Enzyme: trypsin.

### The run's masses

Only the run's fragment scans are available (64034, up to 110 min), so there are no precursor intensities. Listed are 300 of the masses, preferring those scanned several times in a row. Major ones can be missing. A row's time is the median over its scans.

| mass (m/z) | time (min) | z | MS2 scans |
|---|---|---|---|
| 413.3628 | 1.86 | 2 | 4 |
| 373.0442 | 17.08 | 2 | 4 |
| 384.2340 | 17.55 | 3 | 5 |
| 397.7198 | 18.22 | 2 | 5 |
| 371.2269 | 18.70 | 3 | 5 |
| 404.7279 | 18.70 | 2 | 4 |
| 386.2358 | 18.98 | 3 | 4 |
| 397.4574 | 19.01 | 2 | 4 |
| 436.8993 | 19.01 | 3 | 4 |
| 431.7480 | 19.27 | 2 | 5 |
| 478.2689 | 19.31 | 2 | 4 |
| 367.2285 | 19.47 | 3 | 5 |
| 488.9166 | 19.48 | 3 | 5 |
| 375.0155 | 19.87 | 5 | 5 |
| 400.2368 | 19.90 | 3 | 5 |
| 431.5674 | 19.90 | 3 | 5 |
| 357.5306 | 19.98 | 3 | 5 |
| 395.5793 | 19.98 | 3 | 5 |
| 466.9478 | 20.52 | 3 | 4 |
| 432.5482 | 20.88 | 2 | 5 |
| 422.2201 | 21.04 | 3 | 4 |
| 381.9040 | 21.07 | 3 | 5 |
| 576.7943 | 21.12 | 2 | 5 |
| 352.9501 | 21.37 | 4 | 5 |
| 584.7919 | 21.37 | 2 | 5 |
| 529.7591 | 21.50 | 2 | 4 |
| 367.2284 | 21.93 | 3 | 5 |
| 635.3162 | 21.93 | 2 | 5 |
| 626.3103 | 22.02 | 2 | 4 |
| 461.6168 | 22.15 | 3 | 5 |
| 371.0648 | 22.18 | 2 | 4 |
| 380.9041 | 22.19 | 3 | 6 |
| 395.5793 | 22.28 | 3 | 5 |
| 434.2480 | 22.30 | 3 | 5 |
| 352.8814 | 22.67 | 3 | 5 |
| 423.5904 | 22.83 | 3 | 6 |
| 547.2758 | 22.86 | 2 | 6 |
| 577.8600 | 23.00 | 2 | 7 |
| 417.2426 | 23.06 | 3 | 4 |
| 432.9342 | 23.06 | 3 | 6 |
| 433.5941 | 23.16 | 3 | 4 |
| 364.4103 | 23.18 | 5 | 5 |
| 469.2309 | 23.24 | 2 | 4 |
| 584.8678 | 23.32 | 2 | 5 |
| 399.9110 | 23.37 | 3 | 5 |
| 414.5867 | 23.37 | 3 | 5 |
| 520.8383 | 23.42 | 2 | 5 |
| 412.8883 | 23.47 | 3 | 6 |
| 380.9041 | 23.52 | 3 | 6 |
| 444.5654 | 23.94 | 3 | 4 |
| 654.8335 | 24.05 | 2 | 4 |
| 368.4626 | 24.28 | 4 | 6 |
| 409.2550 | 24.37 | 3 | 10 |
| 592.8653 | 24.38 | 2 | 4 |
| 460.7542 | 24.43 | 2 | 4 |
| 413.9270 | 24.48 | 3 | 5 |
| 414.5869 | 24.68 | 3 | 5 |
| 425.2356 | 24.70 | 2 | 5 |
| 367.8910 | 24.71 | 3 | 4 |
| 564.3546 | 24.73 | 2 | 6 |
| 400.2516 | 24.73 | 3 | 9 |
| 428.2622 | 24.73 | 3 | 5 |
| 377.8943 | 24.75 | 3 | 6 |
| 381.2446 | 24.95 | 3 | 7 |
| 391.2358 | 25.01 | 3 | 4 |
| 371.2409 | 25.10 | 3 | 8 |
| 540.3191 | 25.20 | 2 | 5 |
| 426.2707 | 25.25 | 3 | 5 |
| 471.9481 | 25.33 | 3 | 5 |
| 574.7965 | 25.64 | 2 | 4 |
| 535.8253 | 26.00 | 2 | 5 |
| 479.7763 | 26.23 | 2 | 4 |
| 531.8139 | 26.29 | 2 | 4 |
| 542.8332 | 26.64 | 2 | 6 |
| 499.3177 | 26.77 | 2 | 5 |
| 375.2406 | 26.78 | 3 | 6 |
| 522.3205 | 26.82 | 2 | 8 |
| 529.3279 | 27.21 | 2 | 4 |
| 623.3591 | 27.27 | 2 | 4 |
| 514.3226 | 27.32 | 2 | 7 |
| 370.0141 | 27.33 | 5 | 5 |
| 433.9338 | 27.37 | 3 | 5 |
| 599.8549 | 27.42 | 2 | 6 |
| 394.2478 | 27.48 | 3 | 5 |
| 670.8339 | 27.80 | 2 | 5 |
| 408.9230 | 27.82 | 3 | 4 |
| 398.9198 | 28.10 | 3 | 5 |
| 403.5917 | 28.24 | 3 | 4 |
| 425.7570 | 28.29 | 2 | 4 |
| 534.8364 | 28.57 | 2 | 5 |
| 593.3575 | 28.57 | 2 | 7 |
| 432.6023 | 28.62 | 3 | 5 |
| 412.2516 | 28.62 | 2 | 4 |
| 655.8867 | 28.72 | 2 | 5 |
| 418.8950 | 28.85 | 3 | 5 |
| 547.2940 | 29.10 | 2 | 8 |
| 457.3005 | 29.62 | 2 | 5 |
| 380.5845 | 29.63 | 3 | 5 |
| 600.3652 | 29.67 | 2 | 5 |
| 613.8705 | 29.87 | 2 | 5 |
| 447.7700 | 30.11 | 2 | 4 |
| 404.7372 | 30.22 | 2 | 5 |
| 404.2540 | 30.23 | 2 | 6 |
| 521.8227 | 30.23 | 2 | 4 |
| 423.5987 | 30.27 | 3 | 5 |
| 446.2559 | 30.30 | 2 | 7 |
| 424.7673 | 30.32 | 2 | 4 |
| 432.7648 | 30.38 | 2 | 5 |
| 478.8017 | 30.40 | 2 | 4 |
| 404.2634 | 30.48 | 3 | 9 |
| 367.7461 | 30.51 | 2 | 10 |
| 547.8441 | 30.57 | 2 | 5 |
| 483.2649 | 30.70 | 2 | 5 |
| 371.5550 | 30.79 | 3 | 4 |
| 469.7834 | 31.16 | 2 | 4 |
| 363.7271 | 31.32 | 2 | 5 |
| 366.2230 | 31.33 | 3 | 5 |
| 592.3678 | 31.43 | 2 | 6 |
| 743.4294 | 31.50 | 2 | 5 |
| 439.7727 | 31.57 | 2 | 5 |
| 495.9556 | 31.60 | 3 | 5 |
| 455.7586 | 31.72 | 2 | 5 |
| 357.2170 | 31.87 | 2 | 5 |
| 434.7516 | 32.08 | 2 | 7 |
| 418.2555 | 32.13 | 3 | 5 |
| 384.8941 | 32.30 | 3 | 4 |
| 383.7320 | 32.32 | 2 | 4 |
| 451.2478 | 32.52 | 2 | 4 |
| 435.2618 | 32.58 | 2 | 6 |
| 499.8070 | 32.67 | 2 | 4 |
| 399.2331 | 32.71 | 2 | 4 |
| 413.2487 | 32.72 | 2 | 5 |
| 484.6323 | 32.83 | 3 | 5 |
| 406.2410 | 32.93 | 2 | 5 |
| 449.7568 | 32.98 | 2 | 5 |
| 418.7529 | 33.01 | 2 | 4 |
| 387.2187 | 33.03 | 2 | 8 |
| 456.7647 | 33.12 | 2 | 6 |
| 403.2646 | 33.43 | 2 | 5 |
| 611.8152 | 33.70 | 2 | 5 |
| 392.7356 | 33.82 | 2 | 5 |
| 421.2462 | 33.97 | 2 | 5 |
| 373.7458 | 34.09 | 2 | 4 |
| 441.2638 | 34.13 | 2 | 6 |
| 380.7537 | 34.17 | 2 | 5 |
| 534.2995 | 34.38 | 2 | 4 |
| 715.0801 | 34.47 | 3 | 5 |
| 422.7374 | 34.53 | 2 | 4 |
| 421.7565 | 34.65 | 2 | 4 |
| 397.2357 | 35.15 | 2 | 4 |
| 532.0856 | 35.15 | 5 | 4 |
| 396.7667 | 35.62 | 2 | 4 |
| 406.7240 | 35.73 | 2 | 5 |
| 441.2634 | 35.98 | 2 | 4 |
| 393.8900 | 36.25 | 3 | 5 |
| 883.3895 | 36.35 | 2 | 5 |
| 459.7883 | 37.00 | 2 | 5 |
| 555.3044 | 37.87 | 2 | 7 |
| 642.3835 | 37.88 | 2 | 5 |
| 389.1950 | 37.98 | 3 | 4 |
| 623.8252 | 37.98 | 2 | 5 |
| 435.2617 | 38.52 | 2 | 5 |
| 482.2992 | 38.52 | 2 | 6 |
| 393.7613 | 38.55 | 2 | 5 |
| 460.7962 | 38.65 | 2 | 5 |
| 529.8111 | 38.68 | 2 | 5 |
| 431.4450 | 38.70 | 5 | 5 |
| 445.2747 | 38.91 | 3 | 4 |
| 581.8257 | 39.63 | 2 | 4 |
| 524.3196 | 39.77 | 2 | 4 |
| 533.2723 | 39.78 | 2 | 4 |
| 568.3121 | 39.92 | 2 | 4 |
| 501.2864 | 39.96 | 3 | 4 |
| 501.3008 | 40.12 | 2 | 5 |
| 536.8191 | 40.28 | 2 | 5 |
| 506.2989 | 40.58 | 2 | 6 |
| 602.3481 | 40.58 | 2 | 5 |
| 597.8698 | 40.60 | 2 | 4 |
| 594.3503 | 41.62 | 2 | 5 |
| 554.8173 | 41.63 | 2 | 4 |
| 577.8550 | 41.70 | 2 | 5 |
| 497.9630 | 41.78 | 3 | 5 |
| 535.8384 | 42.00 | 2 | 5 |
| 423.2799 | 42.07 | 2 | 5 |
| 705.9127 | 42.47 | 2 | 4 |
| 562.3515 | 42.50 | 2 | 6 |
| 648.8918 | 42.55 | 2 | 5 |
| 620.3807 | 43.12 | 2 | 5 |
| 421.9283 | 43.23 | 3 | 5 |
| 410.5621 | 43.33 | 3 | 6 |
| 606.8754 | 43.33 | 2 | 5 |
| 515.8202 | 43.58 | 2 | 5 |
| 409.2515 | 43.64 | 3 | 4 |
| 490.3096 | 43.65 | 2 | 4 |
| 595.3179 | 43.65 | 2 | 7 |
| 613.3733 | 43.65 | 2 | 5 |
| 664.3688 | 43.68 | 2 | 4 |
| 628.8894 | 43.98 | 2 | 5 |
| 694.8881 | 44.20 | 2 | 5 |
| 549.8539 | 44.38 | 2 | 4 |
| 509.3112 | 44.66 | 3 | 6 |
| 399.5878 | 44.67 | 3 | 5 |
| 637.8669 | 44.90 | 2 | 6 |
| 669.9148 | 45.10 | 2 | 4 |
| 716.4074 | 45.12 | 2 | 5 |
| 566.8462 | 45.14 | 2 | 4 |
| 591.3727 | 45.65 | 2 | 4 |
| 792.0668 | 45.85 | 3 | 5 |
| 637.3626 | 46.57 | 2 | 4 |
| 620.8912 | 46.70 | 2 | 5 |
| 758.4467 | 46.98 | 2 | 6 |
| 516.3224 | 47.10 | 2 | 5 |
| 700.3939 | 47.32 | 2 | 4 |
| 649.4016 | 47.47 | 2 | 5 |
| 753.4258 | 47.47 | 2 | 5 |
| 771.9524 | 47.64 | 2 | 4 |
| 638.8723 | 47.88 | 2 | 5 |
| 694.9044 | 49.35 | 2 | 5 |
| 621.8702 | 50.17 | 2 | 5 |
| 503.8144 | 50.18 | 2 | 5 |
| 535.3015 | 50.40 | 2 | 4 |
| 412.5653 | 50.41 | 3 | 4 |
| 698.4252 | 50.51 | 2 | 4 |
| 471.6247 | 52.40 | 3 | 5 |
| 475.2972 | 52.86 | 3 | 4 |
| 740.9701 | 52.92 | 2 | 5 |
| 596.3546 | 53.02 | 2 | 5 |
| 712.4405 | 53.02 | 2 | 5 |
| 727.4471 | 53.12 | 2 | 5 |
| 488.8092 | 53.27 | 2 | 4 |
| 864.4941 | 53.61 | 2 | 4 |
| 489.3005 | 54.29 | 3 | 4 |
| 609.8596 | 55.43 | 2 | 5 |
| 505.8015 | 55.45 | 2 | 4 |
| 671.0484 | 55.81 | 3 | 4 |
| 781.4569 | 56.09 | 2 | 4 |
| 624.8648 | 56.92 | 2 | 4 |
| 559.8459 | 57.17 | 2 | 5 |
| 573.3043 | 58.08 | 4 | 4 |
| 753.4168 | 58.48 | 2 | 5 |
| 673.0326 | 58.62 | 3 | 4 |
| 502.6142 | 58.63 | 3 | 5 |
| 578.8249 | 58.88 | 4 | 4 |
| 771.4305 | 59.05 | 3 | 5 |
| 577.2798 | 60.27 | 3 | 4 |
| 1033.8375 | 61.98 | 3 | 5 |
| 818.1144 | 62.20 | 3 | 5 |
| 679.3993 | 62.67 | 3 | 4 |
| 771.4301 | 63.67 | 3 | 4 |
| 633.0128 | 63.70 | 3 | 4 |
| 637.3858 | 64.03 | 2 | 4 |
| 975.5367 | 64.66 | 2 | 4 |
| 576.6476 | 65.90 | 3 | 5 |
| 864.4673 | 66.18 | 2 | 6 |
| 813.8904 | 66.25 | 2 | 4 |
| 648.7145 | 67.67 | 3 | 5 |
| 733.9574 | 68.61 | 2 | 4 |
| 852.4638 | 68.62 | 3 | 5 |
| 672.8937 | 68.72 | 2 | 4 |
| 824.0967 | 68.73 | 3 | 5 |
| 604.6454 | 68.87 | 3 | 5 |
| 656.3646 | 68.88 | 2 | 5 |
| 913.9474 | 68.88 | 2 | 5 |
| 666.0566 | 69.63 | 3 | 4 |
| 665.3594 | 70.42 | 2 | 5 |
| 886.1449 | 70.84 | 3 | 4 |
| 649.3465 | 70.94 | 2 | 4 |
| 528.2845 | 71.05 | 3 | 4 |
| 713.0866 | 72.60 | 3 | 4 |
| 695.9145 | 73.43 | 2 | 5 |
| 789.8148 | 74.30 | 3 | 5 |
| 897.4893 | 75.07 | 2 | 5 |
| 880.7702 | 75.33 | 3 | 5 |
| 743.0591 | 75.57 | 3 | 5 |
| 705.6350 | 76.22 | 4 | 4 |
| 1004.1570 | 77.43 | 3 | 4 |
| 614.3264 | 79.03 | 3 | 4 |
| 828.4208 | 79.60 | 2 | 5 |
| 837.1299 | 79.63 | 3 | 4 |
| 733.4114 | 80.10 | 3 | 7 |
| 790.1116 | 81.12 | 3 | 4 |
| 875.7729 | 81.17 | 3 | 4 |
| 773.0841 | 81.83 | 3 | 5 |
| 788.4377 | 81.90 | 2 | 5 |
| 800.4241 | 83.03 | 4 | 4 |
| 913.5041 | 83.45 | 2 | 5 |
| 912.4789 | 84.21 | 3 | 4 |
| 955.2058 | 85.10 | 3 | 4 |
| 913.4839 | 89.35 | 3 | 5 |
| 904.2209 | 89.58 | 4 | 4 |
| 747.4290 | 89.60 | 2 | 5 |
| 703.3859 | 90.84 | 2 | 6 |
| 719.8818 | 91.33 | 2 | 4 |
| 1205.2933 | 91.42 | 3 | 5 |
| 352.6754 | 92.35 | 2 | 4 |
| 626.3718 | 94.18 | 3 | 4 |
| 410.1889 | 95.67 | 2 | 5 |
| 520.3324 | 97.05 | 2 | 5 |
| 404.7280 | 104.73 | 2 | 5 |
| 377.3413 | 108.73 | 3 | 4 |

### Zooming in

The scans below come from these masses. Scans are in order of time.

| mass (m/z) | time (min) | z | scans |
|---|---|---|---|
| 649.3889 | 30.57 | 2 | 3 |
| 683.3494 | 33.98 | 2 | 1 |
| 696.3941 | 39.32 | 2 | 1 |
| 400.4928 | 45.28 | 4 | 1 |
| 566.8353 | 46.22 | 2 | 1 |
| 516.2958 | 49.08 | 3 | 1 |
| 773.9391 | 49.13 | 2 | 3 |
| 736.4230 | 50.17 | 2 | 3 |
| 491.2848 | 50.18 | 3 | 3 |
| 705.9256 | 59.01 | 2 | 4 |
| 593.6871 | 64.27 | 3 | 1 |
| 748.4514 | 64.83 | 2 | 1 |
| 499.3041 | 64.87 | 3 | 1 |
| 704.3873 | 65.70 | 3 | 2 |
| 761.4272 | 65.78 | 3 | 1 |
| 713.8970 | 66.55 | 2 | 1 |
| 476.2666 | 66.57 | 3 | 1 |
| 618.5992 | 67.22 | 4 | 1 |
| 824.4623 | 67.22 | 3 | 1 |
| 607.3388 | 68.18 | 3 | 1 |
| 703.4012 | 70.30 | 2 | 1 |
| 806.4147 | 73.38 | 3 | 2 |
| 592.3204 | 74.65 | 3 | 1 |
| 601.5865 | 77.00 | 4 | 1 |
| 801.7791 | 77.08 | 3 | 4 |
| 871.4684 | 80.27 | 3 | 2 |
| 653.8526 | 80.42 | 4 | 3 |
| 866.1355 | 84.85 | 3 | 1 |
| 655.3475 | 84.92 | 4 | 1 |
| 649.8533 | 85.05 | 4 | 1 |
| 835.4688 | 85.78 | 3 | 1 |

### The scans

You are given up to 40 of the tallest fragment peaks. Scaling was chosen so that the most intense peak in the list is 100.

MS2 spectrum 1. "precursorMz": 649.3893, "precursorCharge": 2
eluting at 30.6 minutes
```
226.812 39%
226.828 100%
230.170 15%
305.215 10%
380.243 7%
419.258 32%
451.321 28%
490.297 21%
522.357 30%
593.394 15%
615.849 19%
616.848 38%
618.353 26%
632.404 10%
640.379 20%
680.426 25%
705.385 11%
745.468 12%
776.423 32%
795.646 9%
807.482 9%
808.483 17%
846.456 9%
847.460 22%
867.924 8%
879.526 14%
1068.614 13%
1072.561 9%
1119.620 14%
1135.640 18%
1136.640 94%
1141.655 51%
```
Explained peaks: 305.215 whole tag; 419.258 b1; 451.321 y1; 490.297 b2; 522.357 y2; 593.394 y3; 618.353 b3; 640.379 p-H2O++; 680.426 y4; 705.385 b4; 776.423 b5; 808.483 y5; 847.460 b6; 879.526 y6
Matches:
  [TMTpro]-NAQSAAK[TMTpro] | 99%

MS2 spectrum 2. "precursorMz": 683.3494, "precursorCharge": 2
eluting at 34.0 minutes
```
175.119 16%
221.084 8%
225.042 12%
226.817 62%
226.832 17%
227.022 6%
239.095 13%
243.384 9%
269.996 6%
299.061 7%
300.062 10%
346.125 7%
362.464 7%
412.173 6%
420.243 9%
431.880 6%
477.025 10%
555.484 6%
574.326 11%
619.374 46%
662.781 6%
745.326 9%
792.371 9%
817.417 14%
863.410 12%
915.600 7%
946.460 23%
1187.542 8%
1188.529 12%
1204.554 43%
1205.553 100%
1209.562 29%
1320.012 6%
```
Explained peaks: 175.119 y1; 420.243 b1; 574.326 y5; 792.371 b4; 817.417 y7; 863.410 b5; 946.460 y8
Matches:
  [TMTpro]-DENEAQSLR | 85%

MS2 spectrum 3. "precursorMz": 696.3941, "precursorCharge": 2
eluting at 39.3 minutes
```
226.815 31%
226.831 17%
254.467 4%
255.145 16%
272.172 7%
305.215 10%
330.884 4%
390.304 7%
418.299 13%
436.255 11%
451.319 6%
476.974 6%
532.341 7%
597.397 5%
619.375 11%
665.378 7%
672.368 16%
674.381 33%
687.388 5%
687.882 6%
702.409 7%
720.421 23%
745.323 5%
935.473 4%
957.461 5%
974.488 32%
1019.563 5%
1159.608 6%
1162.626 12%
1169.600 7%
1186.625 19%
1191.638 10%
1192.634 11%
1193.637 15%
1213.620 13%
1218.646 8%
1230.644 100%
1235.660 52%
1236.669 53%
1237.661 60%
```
Explained peaks: 255.145 y2-NH3; 272.172 y2; 305.215 whole tag; 390.304 a1; 418.299 b1; 532.341 b2; 619.375 b3; 672.368 y6; 687.388 p-H2O++; 687.882 p-NH3++; 702.409 b4-H2O; 720.421 b4; 957.461 y9-NH3; 974.488 y9; 1019.563 b7
Matches:
  [TMTpro]-INSTPTTTPR | 99%

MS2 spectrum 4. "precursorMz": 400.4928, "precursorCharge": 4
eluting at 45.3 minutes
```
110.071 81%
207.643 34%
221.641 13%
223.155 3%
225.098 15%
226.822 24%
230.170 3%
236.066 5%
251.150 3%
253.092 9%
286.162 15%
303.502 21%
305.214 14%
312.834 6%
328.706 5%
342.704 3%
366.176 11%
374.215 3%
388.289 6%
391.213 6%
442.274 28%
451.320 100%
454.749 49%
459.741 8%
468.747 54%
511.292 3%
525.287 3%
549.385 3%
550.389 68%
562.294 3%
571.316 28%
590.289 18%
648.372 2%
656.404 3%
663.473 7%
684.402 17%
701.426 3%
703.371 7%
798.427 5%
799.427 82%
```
Explained peaks: 110.071 H immonium; 221.641 b1++; 223.155 int HI-CO; 225.098 int DH-CO; 251.150 int HI; 253.092 int DH; 286.162 b2++; 305.214 whole tag; 312.834 b5+++; 342.704 b3++; 366.176 int IDH; 391.213 b4-H2O++; 442.274 b1; 451.320 y1; 459.741 b5-H2O++; 468.747 b5++; 525.287 b6++; 550.389 y2; 571.316 b2; 656.404 a3; 663.473 y3; 684.402 b3; 799.427 b4
Matches:
  [TMTpro]-HEIDHIVK[TMTpro] | 99%

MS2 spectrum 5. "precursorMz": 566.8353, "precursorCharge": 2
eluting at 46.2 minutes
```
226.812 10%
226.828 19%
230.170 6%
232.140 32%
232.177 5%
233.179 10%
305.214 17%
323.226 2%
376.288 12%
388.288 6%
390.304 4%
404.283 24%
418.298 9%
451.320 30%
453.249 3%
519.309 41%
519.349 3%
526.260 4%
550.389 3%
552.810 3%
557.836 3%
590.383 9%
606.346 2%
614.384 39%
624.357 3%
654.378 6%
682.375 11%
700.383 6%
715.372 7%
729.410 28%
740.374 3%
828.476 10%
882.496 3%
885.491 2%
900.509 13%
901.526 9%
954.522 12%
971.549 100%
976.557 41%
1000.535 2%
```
Explained peaks: 232.140 y2; 305.214 whole tag; 390.304 a1; 418.298 b1; 519.349 b2; 526.260 y5-NH3; 557.836 p-H2O++; 590.383 b3; 715.372 y7; 901.526 b6
Matches:
  [TMTpro]-ITAPVDGR | 90%

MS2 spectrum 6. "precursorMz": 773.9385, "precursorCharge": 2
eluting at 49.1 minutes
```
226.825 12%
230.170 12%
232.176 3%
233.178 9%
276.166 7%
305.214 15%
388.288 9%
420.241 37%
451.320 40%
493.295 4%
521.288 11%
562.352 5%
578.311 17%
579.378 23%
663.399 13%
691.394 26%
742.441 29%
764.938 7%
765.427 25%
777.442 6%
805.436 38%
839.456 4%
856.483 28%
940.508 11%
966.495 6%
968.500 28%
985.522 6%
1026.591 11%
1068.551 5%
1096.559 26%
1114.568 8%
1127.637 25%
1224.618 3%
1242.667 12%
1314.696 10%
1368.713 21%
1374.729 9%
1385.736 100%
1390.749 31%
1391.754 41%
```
Explained peaks: 305.214 whole tag; 420.241 b1; 451.320 y1; 493.295 a2; 521.288 b2; 562.352 y2-NH3; 578.311 b3; 579.378 y2; 663.399 a4; 691.394 b4; 742.441 y3; 764.938 p-H2O++; 765.427 p-NH3++; 777.442 a5; 805.436 b5; 839.456 y4-NH3; 856.483 y4; 940.508 a6; 968.500 b6; 1026.591 y6; 1096.559 b7; 1127.637 y7
Matches:
  [TMTpro]-DTGLNYQK[TMTpro] | 99%

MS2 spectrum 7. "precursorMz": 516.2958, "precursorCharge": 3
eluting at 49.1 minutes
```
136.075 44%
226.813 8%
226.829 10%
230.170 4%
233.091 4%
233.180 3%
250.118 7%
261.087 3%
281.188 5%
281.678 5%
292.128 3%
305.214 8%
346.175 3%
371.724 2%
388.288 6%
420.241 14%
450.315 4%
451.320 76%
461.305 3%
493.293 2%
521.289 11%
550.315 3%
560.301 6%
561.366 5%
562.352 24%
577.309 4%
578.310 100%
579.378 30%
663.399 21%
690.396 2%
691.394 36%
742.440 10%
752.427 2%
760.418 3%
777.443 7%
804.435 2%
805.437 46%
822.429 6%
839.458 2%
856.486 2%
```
Same neutral mass as scan 6, in a different charge state and at about the same time. Shared peaks include scan 6's b2, b3, b4, b5, y1, y2, y3 and y4.
Explained peaks: 136.075 Y immonium; 281.678 y2-NH3++; 292.128 int YQ; 305.214 whole tag; 371.724 y3++; 420.241 b1; 451.320 y1; 493.293 a2; 521.289 b2; 550.315 a3; 560.301 b3-H2O; 561.366 y2-H2O; 562.352 y2-NH3; 578.310 b3; 579.378 y2; 663.399 a4; 691.394 b4; 742.440 y3; 777.443 a5; 805.437 b5; 839.458 y4-NH3; 856.486 y4
Matches:
  [TMTpro]-DTGLNYQK[TMTpro] | 99%

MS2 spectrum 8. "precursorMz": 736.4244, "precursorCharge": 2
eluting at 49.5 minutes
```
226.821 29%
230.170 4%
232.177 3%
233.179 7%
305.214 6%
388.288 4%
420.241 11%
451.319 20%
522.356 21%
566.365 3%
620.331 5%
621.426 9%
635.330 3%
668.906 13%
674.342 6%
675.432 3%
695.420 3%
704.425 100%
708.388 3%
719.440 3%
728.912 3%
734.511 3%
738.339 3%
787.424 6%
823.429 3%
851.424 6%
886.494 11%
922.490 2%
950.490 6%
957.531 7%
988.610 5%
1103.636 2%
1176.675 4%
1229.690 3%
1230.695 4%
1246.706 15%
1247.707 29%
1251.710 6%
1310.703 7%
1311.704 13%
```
Explained peaks: 305.214 whole tag; 420.241 b1; 451.319 y1; 522.356 y2; 621.426 y3; 674.342 b4-CH4SO; 704.425 p-CH4SO++; 734.511 y4; 738.339 b4; 787.424 b5-CH4SO; 823.429 a5; 851.424 b5; 886.494 b6-CH4SO; 950.490 b6; 957.531 b7-CH4SO; 988.610 y7-CH4SO
Matches:
  [TMTpro]-DGM[Oxidation]NLVAK[TMTpro] | 99%

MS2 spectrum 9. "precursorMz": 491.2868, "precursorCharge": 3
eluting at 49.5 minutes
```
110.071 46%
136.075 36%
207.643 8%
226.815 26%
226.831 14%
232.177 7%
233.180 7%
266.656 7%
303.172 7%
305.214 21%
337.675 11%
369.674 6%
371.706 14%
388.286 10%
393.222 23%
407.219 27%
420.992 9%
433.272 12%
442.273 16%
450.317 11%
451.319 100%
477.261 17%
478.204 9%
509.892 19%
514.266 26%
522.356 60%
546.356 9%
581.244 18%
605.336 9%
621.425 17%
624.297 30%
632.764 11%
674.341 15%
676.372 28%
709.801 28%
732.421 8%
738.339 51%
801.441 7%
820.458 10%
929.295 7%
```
Same neutral mass as scan 8, in a different charge state and at about the same time. The peaks in common include scan 8's b4, y1, y2 and y3.
Explained peaks: 305.214 whole tag; 451.319 y1; 477.261 b2; 522.356 y2; 621.425 y3; 624.297 b3; 674.341 b4-CH4SO; 738.339 b4
Matches:
  [TMTpro]-DGM[Oxidation]NLVAK[TMTpro] | 99%

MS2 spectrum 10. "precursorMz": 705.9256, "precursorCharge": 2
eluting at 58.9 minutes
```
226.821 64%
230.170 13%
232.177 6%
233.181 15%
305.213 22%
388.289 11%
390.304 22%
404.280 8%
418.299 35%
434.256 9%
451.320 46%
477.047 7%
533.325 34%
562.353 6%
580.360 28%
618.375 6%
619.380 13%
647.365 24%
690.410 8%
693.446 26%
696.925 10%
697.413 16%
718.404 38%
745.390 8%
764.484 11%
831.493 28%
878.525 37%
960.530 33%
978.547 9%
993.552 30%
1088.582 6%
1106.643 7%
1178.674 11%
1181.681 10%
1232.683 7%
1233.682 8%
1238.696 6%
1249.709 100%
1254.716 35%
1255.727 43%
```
Explained peaks: 305.213 whole tag; 390.304 a1; 418.299 b1; 451.320 y1; 533.325 b2; 562.353 y2-H2O; 580.360 y2; 647.365 b3; 690.410 a4; 693.446 y3; 696.925 p-H2O++; 697.413 p-NH3++; 718.404 b4; 764.484 y4; 831.493 b5; 878.525 y5; 960.530 b6; 993.552 y6
Matches:
  [TMTpro]-IDNALEK[TMTpro] | 99%

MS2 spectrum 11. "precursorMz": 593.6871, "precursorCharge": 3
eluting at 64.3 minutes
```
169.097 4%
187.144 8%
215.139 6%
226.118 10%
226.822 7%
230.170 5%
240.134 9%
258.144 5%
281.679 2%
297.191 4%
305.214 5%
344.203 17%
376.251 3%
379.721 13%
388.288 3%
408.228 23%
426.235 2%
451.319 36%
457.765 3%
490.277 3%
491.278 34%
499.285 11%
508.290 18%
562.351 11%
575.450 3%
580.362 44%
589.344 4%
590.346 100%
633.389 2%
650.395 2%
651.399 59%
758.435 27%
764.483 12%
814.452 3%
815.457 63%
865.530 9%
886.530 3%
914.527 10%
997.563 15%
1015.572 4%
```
Explained peaks: 169.097 int PA; 187.144 int TL-CO; 215.139 int TL; 226.118 int PAG; 240.134 int GVT-H2O; 258.144 int GVT; 281.679 y2-H2O++; 305.214 whole tag; 376.251 b1; 426.235 int PAGVT; 451.319 y1; 491.278 b2; 562.351 a3; 580.362 y2; 590.346 b3; 633.389 y3-H2O; 651.399 y3; 758.435 b5; 764.483 y4; 815.457 b6; 865.530 y5; 886.530 a7; 914.527 b7; 997.563 b8-H2O; 1015.572 b8
Matches:
  [TMTpro]-ADVPAGVTLAEK[TMTpro] | 99%

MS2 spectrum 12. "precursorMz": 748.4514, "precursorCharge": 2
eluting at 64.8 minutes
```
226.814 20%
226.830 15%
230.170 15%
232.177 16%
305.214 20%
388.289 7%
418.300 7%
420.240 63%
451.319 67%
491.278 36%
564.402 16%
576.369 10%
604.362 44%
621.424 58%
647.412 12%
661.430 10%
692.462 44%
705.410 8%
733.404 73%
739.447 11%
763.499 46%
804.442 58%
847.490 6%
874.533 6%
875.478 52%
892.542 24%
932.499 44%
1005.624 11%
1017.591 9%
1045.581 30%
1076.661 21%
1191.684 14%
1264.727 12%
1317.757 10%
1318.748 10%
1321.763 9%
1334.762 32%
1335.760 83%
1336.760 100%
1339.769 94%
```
Explained peaks: 305.214 whole tag; 420.240 b1; 451.319 y1; 491.278 b2; 564.402 y2; 576.369 a3; 604.362 b3; 621.424 y3; 692.462 y4; 705.410 a4; 733.404 b4; 739.447 p-H2O++; 763.499 y5; 804.442 b5; 874.533 y6-H2O; 875.478 b6; 892.542 y6; 932.499 b7; 1005.624 y7; 1017.591 a8; 1045.581 b8; 1076.661 y8
Matches:
  [TMTpro]-DALEAAGLK[TMTpro] | 99%

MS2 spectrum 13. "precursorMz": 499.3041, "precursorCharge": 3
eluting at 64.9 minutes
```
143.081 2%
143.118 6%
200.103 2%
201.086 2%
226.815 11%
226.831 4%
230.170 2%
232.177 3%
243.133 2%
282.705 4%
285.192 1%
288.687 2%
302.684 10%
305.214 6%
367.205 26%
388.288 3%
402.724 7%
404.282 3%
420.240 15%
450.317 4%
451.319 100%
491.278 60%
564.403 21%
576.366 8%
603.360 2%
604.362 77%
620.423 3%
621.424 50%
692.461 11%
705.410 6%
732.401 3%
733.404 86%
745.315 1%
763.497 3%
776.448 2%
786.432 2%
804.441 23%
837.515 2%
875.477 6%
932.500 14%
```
The same neutral mass as scan 12, in a different charge state and at about the same time. The peaks in common include scan 12's b5, b6, b7, y1, y2, y3, y4 and y5.
Explained peaks: 143.081 int AA; 200.103 int AAG; 201.086 int EA; 243.133 int LE; 282.705 y2++; 305.214 whole tag; 420.240 b1; 451.319 y1; 491.278 b2; 564.403 y2; 576.366 a3; 604.362 b3; 621.424 y3; 692.461 y4; 705.410 a4; 733.404 b4; 763.497 y5; 776.448 a5; 786.432 b5-H2O; 804.441 b5; 875.477 b6; 932.500 b7
Matches:
  [TMTpro]-DALEAAGLK[TMTpro] | 99%

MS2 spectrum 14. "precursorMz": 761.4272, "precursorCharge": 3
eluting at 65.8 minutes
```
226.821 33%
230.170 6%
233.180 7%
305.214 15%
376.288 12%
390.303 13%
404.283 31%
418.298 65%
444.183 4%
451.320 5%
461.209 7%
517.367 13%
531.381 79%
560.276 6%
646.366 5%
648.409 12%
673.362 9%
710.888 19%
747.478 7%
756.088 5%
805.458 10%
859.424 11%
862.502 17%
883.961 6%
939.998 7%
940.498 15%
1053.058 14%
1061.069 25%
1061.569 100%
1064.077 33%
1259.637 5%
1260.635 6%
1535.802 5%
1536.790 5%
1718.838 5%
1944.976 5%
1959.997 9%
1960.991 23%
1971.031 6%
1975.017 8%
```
Explained peaks: 305.214 whole tag; 376.288 a1; 404.283 b1; 444.183 y4-NH3; 461.209 y4; 517.367 b2; 560.276 y5; 646.366 y9++; 648.409 b3; 673.362 y6; 710.888 y10++; 747.478 b4; 805.458 b9++; 859.424 y8; 862.502 b5; 939.998 y14++; 1535.802 y11
Matches:
  [TMTpro]-VIMVDEK[TMTpro]GEIVNGDR | 99%

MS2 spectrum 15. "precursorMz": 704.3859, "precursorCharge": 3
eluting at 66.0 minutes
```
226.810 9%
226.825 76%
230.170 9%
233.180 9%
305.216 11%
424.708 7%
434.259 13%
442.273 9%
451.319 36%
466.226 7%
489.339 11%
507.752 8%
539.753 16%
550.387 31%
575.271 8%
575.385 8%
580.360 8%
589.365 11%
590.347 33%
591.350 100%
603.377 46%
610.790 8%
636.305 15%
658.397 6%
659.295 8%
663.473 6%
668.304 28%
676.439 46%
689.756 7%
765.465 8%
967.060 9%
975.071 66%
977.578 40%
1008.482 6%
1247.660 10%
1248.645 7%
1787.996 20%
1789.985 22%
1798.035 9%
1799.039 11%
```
Explained peaks: 305.216 whole tag; 424.708 b4++; 442.273 b1; 451.319 y1; 466.226 b5-H2O++; 539.753 b6++; 550.387 y2; 575.271 b7++; 610.790 b8++; 659.295 b9-H2O++; 663.473 y3; 668.304 b9++
Matches:
  [TMTpro]-HM[Oxidation]GW[Oxidation]TEAADLIVK[TMTpro] | 70%

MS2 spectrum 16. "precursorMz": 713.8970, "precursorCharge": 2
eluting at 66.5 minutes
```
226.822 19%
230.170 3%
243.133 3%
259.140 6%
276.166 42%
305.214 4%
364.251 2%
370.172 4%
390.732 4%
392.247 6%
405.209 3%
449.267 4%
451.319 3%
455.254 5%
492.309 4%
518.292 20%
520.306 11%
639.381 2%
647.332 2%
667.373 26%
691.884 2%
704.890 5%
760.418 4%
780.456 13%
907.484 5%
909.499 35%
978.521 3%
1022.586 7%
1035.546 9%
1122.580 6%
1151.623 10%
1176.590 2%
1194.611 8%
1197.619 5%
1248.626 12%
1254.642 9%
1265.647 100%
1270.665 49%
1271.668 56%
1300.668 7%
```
Explained peaks: 243.133 int LE; 259.140 y2-NH3; 276.166 y2; 305.214 whole tag; 364.251 a1; 392.247 b1; 405.209 y3; 449.267 b2; 492.309 a3; 518.292 y4; 520.306 b3; 639.381 a4; 647.332 y5; 667.373 b4; 704.890 p-H2O++; 760.418 y6; 780.456 b5; 907.484 y7; 909.499 b6; 978.521 y8; 1022.586 b7; 1035.546 y9; 1151.623 b8
Matches:
  [TMTpro]-SGAFLEIETR | 99%

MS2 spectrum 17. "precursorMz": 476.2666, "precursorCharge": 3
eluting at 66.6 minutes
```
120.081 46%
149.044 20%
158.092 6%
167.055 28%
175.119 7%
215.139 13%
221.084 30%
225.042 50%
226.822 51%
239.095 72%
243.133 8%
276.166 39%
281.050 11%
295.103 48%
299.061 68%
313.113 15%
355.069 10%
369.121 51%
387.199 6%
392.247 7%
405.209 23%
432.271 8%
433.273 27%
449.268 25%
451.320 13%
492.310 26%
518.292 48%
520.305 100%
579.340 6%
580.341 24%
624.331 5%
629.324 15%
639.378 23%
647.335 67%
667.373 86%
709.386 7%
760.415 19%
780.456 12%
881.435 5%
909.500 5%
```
The same neutral mass as scan 16, at another charge and at about the same time. The peaks in common include that scan's b4, b5, b6, y2, y3, y4, y5 and y6.
Explained peaks: 120.081 F immonium; 158.092 y1-NH3; 175.119 y1; 215.139 int LE-CO; 243.133 int LE; 276.166 y2; 387.199 y3-H2O; 392.247 b1; 405.209 y3; 449.268 b2; 492.310 a3; 518.292 y4; 520.305 b3; 629.324 y5-H2O; 639.378 a4; 647.335 y5; 667.373 b4; 760.415 y6; 780.456 b5; 909.500 b6
Matches:
  [TMTpro]-SGAFLEIETR | 99%

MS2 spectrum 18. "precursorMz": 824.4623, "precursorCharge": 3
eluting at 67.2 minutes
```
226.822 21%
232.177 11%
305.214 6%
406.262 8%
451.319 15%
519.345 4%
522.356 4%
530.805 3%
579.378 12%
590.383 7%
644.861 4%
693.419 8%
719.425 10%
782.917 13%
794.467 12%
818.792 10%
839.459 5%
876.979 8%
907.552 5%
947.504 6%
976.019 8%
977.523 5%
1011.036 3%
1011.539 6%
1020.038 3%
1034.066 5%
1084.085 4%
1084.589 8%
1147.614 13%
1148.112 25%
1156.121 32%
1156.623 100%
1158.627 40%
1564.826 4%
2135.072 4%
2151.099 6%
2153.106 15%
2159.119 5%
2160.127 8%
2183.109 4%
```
Explained peaks: 305.214 whole tag; 406.262 b1; 451.319 y1; 519.345 b2; 522.356 y2; 530.805 b7++; 579.378 y3; 590.383 b3; 644.861 b9++; 693.419 y4; 719.425 b4; 782.917 b11++; 794.467 y5; 818.792 p-NH3+++; 839.459 b12++; 876.979 y13++; 907.552 y6; 1011.036 b16++; 1011.539 b16++ isotope; 1564.826 b11
Matches:
  [TMTpro]-TLAEGQRVEFEITNGAK[TMTpro] | 99%

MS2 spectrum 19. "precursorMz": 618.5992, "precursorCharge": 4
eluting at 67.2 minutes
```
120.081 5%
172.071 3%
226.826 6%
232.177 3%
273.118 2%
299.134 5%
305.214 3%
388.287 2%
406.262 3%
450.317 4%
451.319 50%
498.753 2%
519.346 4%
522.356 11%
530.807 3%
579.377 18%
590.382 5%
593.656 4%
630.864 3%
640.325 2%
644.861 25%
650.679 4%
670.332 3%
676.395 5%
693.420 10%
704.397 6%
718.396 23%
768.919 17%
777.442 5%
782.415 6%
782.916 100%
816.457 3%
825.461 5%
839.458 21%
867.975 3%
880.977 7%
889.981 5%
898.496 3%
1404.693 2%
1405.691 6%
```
The same neutral mass as scan 18, at another charge and at about the same time. Shared peaks include scan 18's b7++, b9++, b11++, b12++, y1, y2, y3 and y4.
Explained peaks: 120.081 F immonium; 172.071 int NG; 273.118 int TNG; 305.214 whole tag; 406.262 b1; 451.319 y1; 519.346 b2; 522.356 y2; 530.807 b7++; 579.377 y3; 590.382 b3; 644.861 b9++; 676.395 y4-NH3; 693.420 y4; 718.396 b10++; 777.442 y5-NH3; 782.916 b11++; 839.458 b12++; 867.975 y13-H2O++; 880.977 b13-H2O++; 889.981 b13++
Matches:
  [TMTpro]-TLAEGQRVEFEITNGAK[TMTpro] | 99%

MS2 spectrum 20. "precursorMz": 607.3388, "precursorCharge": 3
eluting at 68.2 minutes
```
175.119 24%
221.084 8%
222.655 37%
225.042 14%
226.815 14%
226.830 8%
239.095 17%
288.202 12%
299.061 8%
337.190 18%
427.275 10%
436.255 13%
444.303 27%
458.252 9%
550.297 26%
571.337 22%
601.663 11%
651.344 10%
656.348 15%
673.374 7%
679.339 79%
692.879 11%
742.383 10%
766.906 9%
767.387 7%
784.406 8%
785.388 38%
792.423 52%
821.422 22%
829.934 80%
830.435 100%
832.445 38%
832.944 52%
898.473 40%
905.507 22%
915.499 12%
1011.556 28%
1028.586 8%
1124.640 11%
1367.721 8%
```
Explained peaks: 175.119 y1; 222.655 y3++; 288.202 y2; 337.190 y5++; 427.275 y3-NH3; 436.255 b1; 444.303 y3; 458.252 y7++; 550.297 b2; 571.337 y9++; 601.663 p-NH3+++; 651.344 a3; 656.348 y5-NH3; 673.374 y5; 679.339 b3; 692.879 y11++; 766.906 b10++; 784.406 y6-H2O; 785.388 y6-NH3; 792.423 b4; 898.473 y7-NH3; 905.507 b5; 915.499 y7; 1011.556 y8-NH3; 1028.586 y8; 1124.640 y9-NH3; 1367.721 y11-NH3
Matches:
  [TMTpro]-MNELLIENDRLR | 65%
  [TMTpro]-MNELLLENDRLR | 35%

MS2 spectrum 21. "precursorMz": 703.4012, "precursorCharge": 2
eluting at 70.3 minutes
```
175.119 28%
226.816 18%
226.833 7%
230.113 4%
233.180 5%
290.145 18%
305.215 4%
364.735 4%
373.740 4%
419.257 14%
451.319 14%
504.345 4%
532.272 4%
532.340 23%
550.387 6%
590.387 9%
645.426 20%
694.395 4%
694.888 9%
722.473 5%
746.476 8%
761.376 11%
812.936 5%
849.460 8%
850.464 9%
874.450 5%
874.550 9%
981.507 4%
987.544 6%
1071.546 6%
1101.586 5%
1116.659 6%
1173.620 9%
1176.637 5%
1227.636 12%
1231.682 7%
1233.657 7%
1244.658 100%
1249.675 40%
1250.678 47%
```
Explained peaks: 175.119 y1; 290.145 y2; 305.215 whole tag; 419.257 b1; 504.345 a2; 532.272 y4; 532.340 b2; 645.426 b3; 694.395 p-H2O++; 694.888 p-NH3++; 746.476 b4; 761.376 y6; 987.544 y8; 1116.659 b7; 1231.682 b8
Matches:
  [TMTpro]-NLITQLEDR | 99%

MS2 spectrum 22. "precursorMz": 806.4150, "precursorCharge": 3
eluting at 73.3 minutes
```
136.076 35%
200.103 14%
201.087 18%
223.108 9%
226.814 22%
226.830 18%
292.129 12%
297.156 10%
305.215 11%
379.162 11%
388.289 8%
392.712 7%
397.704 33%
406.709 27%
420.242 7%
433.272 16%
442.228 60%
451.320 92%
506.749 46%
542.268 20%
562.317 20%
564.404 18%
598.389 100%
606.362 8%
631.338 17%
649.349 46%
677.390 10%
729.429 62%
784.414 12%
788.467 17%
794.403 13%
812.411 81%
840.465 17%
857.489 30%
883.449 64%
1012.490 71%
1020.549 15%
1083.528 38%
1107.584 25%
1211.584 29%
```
Explained peaks: 136.076 Y immonium; 200.103 int AQ; 201.087 int AE; 292.129 int YQ; 305.215 whole tag; 379.162 int SYQ; 433.272 b1; 451.320 y1; 562.317 b2; 598.389 y2; 631.338 b3-H2O; 649.349 b3; 729.429 y3; 784.414 a4; 794.403 b4-H2O; 812.411 b4; 840.465 y4-NH3; 857.489 y4; 883.449 b5; 1012.490 b6; 1020.549 y5; 1083.528 b7; 1107.584 y6; 1211.584 b8
Matches:
  [TMTpro]-QESYAEAQVSYQMFK[TMTpro] | 99%

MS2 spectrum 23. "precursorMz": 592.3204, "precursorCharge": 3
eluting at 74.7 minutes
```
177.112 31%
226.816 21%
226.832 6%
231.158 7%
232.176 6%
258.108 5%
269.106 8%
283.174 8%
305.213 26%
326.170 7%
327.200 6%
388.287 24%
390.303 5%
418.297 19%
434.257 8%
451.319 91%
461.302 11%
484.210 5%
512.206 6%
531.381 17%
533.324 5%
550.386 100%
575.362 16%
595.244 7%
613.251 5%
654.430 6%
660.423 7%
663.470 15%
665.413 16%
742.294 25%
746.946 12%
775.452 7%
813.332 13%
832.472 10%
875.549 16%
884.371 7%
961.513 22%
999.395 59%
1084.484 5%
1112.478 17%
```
Explained peaks: 258.108 int AAD; 269.106 b2; 305.213 whole tag; 451.319 y1; 484.210 a4; 512.206 b4; 550.386 y2; 595.244 b5-H2O; 613.251 b5; 663.470 y3; 742.294 b6; 813.332 b7; 884.371 b8; 999.395 b9; 1084.484 a10; 1112.478 b10
Matches:
  HMGWTEAADLIVK[TMTpro] | 99%

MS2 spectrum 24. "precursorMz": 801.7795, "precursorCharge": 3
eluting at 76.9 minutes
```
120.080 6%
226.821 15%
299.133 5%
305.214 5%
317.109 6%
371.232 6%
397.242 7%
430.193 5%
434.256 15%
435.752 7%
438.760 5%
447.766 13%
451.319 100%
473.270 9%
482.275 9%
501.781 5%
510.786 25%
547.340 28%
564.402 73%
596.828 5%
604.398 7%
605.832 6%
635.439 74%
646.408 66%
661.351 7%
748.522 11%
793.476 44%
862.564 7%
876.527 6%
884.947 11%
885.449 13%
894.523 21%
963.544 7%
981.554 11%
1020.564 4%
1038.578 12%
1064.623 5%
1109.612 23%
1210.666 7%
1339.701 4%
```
Explained peaks: 120.080 F immonium; 305.214 whole tag; 317.109 int SDN; 430.193 int SDNL; 434.256 b1; 451.319 y1; 547.340 b2; 564.402 y2; 635.439 y3; 646.408 b3; 748.522 y4; 793.476 b4; 862.564 y5; 894.523 b5; 963.544 b6-H2O; 981.554 b6; 1020.564 b7-H2O; 1038.578 b7; 1064.623 y7; 1109.612 b8; 1210.666 b9; 1339.701 b10
Matches:
  [TMTpro]-EIVFTSGATESDNLAIK[TMTpro] | 99%

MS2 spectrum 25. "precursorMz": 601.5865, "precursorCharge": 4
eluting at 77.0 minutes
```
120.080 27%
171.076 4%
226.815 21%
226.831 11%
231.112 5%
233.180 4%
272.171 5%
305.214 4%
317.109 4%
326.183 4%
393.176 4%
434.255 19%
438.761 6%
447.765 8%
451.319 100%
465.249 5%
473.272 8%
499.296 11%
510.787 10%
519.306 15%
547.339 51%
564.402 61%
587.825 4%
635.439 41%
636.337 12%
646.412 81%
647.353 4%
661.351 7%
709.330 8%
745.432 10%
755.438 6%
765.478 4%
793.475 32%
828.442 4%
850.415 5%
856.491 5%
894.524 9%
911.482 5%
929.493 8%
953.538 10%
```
Same neutral mass as scan 24, at another charge and at about the same time. Recurring here: scan 24's b1, b2, b3, b4, b5, y1, y2 and y3.
Explained peaks: 120.080 F immonium; 305.214 whole tag; 317.109 int SDN; 393.176 int FTSG; 434.255 b1; 451.319 y1; 547.339 b2; 564.402 y2; 635.439 y3; 646.412 b3; 765.478 a4; 793.475 b4; 894.524 b5
Matches:
  [TMTpro]-EIVFTSGATESDNLAIK[TMTpro] | 99%

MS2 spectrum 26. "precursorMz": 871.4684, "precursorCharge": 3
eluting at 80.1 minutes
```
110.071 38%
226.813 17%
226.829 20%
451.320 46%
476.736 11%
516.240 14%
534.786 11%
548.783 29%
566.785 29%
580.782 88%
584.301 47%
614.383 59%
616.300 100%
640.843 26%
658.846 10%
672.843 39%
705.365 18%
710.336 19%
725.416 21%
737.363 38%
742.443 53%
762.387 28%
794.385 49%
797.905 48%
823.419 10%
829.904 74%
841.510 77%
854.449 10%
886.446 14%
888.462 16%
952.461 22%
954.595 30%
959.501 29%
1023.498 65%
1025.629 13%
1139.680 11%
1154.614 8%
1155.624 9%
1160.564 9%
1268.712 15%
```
Explained peaks: 110.071 H immonium; 451.320 y1; 580.782 b7++; 614.383 y2; 616.300 b8++; 672.843 b9++; 710.336 b3; 725.416 y3-NH3; 737.363 b10++; 742.443 y3; 794.385 b11++; 823.419 b4; 829.904 b12++; 841.510 y4; 886.446 b13++; 888.462 b5-CH4SO; 952.461 b5; 954.595 y5; 959.501 b6-CH4SO; 1023.498 b6; 1025.629 y6; 1139.680 y7; 1160.564 b7; 1268.712 y8
Matches:
  [TMTpro]-M[Oxidation]EELEAHAIENAIVQYK[TMTpro] | 99%

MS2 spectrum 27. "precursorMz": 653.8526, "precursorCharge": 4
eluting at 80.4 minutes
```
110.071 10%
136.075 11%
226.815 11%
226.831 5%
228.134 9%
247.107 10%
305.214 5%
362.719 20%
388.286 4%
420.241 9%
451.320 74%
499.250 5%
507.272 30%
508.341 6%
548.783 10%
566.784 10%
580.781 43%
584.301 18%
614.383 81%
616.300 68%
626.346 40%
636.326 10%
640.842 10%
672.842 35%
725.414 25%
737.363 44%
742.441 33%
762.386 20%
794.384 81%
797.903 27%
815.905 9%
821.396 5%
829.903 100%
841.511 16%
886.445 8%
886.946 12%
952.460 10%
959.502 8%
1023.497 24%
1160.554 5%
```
The same neutral mass as scan 26, in a different charge state and at about the same time. Recurring here: that scan's b10++, b11++, b12++, b13++, y1, y2, y3 and y4.
Explained peaks: 110.071 H immonium; 136.075 Y immonium; 228.134 int VQ; 305.214 whole tag; 451.320 y1; 580.781 b7++; 614.383 y2; 616.300 b8++; 626.346 y8-NH3++; 672.842 b9++; 725.414 y3-NH3; 737.363 b10++; 742.441 y3; 794.384 b11++; 821.396 b12-NH3++; 829.903 b12++; 841.511 y4; 886.445 b13++; 886.946 b13++ isotope; 952.460 b5; 959.502 b6-CH4SO; 1023.497 b6; 1160.554 b7
Matches:
  [TMTpro]-M[Oxidation]EELEAHAIENAIVQYK[TMTpro] | 99%

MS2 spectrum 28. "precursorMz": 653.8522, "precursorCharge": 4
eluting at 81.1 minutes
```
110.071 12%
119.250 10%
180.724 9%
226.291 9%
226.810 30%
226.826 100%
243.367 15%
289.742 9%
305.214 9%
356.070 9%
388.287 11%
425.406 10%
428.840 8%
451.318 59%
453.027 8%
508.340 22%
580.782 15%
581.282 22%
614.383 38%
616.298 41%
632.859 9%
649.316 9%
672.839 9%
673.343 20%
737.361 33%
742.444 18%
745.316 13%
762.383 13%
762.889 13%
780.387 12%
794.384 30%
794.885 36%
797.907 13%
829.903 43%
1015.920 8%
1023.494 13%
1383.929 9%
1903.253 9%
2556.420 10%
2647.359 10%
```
Same precursor as scan 27. The peaks in common include that scan's b8++, b9++, b10++, b11++, b12++, y1, y2 and y3.
Explained peaks: 110.071 H immonium; 305.214 whole tag; 451.318 y1; 580.782 b7++; 581.282 b7++ isotope; 614.383 y2; 616.298 b8++; 672.839 b9++; 737.361 b10++; 742.444 y3; 794.384 b11++; 794.885 b11++ isotope; 829.903 b12++; 1023.494 b6
Matches:
  [TMTpro]-M[Oxidation]EELEAHAIENAIVQYK[TMTpro] | 99%

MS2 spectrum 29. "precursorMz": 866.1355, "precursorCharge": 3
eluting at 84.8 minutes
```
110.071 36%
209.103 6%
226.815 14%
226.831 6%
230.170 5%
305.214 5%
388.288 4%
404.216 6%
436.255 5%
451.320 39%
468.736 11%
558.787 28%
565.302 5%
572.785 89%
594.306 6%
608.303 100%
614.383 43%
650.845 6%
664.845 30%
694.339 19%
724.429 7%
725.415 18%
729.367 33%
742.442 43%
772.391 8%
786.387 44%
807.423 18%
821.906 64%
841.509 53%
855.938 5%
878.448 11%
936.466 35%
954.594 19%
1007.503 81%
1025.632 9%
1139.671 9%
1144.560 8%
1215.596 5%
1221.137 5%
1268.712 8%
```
Relative to scan 28, the neutral mass is about 16.00 Da lighter. The peaks in common include that scan's y1, y2 and y3. Shifted by that mass, divided by the ion's charge: scan 28's b6 to 1007.503, b7++ to 572.785, b8++ to 608.303, b9++ to 664.845, b10++ to 729.367.
Explained peaks: 110.071 H immonium; 209.103 int AH; 305.214 whole tag; 436.255 b1; 451.320 y1; 565.302 b2; 572.785 b7++; 608.303 b8++; 614.383 y2; 664.845 b9++; 694.339 b3; 724.429 y3-H2O; 725.415 y3-NH3; 729.367 b10++; 742.442 y3; 786.387 b11++; 807.423 b4; 821.906 b12++; 841.509 y4; 878.448 b13++; 936.466 b5; 954.594 y5; 1007.503 b6; 1025.632 y6; 1139.671 y7; 1144.560 b7; 1215.596 b8; 1268.712 y8
Matches:
  [TMTpro]-MEELEAHAIENAIVQYK[TMTpro] | 99%

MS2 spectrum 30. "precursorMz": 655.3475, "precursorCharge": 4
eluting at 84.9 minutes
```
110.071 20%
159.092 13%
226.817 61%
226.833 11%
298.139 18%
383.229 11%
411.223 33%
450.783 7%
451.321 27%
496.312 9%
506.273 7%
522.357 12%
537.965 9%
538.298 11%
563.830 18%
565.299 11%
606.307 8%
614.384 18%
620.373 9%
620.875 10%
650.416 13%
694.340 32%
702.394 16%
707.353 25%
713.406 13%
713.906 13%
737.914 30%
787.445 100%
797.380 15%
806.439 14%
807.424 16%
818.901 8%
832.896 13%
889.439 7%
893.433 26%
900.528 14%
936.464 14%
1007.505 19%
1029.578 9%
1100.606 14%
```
Relative to scan 29, the neutral mass is about 21.98 Da heavier. The peaks in common include scan 29's b2, b3, b4, b5, b6, y1 and y2. Shifted by that mass, divided by the ion's charge: that scan's b11++ to 797.380, b12++ to 832.896, b13++ to 889.439.
Explained peaks: 110.071 H immonium; 451.321 y1; 537.965 y11+++; 538.298 y11+++ isotope; 565.299 b2; 614.384 y2; 694.340 b3; 702.394 y9++; 737.914 y10++; 797.380 b11++; 806.439 y11++; 807.424 b4; 832.896 b12++; 889.439 b13++; 936.464 b5; 1007.505 b6
Matches:
  [TMTpro]-MEELEAHAIENAIVQYK[TMTpro] with a sodium ion in place of a proton (+21.982 Da); the site is not settled | 90%

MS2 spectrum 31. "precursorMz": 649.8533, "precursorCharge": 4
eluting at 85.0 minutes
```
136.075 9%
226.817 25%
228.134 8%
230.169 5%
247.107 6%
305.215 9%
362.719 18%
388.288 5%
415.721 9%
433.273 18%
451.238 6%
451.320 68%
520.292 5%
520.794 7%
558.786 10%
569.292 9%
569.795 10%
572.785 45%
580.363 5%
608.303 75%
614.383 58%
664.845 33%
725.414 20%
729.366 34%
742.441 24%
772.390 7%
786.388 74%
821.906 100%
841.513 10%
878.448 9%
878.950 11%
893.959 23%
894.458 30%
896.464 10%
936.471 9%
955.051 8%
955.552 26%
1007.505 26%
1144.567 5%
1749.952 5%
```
The same neutral mass as scan 29, at another charge and at about the same time. Recurring here: that scan's b10++, b11++, b12++, b13++, y1, y2, y3 and y4.
Explained peaks: 136.075 Y immonium; 228.134 int VQ; 305.215 whole tag; 451.320 y1; 572.785 b7++; 608.303 b8++; 614.383 y2; 664.845 b9++; 725.414 y3-NH3; 729.366 b10++; 742.441 y3; 786.388 b11++; 821.906 b12++; 841.513 y4; 878.448 b13++; 878.950 b13++ isotope; 936.471 b5; 1007.505 b6; 1144.567 b7
Matches:
  [TMTpro]-MEELEAHAIENAIVQYK[TMTpro] | 99%

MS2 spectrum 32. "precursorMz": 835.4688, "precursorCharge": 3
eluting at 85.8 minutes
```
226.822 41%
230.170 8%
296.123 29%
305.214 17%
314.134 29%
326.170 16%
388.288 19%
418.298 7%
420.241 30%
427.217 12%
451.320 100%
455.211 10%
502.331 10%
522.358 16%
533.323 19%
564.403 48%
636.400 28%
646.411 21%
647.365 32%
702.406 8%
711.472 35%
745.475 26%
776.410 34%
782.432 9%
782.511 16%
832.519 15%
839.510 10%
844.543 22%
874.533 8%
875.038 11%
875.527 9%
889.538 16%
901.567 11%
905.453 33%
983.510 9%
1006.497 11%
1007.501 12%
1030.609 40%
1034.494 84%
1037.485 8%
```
Explained peaks: 305.214 whole tag; 326.170 int PID; 418.298 b1; 451.320 y1; 455.211 int EPID; 522.358 y2; 636.400 y3; 646.411 b3; 745.475 b4; 832.519 y5; 844.543 b5; 889.538 y6; 901.567 b6; 1030.609 b7
Matches:
  [TMTpro]-IIN[Deamidated]VVGEPIDEMGPVNAK[TMTpro] | 95%

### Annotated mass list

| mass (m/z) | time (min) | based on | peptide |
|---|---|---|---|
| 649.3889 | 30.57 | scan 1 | [TMTpro]-NAQSAAK[TMTpro] |
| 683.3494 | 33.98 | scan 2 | [TMTpro]-DENEAQSLR |
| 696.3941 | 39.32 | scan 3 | [TMTpro]-INSTPTTTPR |
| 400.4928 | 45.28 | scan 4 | [TMTpro]-HEIDHIVK[TMTpro] |
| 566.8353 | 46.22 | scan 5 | [TMTpro]-ITAPVDGR |
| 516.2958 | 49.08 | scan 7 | [TMTpro]-DTGLNYQK[TMTpro] |
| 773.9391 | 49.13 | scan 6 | [TMTpro]-DTGLNYQK[TMTpro] |
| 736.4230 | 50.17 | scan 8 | [TMTpro]-DGM[Oxidation]NLVAK[TMTpro] |
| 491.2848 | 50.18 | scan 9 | [TMTpro]-DGM[Oxidation]NLVAK[TMTpro] |
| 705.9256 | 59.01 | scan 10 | [TMTpro]-IDNALEK[TMTpro] |
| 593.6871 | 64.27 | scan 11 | [TMTpro]-ADVPAGVTLAEK[TMTpro] |
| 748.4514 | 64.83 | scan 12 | [TMTpro]-DALEAAGLK[TMTpro] |
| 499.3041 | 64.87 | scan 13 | [TMTpro]-DALEAAGLK[TMTpro] |
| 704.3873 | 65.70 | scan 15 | [TMTpro]-HM[Oxidation]GW[Oxidation]TEAADLIVK[TMTpro] (uncertain) |
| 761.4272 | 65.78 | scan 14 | [TMTpro]-VIMVDEK[TMTpro]GEIVNGDR |
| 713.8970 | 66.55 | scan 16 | [TMTpro]-SGAFLEIETR |
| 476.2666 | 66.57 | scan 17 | [TMTpro]-SGAFLEIETR |
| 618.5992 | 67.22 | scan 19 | [TMTpro]-TLAEGQRVEFEITNGAK[TMTpro] |
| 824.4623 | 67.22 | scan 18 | [TMTpro]-TLAEGQRVEFEITNGAK[TMTpro] |
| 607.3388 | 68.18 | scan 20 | [TMTpro]-MNELLIENDRLR (I or L uncertain) |
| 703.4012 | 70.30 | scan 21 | [TMTpro]-NLITQLEDR |
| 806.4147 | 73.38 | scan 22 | [TMTpro]-QESYAEAQVSYQMFK[TMTpro] |
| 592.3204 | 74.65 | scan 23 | HMGWTEAADLIVK[TMTpro] |
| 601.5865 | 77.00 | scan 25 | [TMTpro]-EIVFTSGATESDNLAIK[TMTpro] |
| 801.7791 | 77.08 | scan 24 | [TMTpro]-EIVFTSGATESDNLAIK[TMTpro] |
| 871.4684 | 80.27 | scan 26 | [TMTpro]-M[Oxidation]EELEAHAIENAIVQYK[TMTpro] |
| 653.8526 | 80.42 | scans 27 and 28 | [TMTpro]-M[Oxidation]EELEAHAIENAIVQYK[TMTpro] |
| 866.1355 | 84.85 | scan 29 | [TMTpro]-MEELEAHAIENAIVQYK[TMTpro] |
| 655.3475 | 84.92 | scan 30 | [TMTpro]-MEELEAHAIENAIVQYK[TMTpro], carrying a sodium ion in place of a proton (+21.982 Da) at an undetermined site |
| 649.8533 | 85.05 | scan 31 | [TMTpro]-MEELEAHAIENAIVQYK[TMTpro] |
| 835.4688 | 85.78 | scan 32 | [TMTpro]-IIN[Deamidated]VVGEPIDEMGPVNAK[TMTpro] |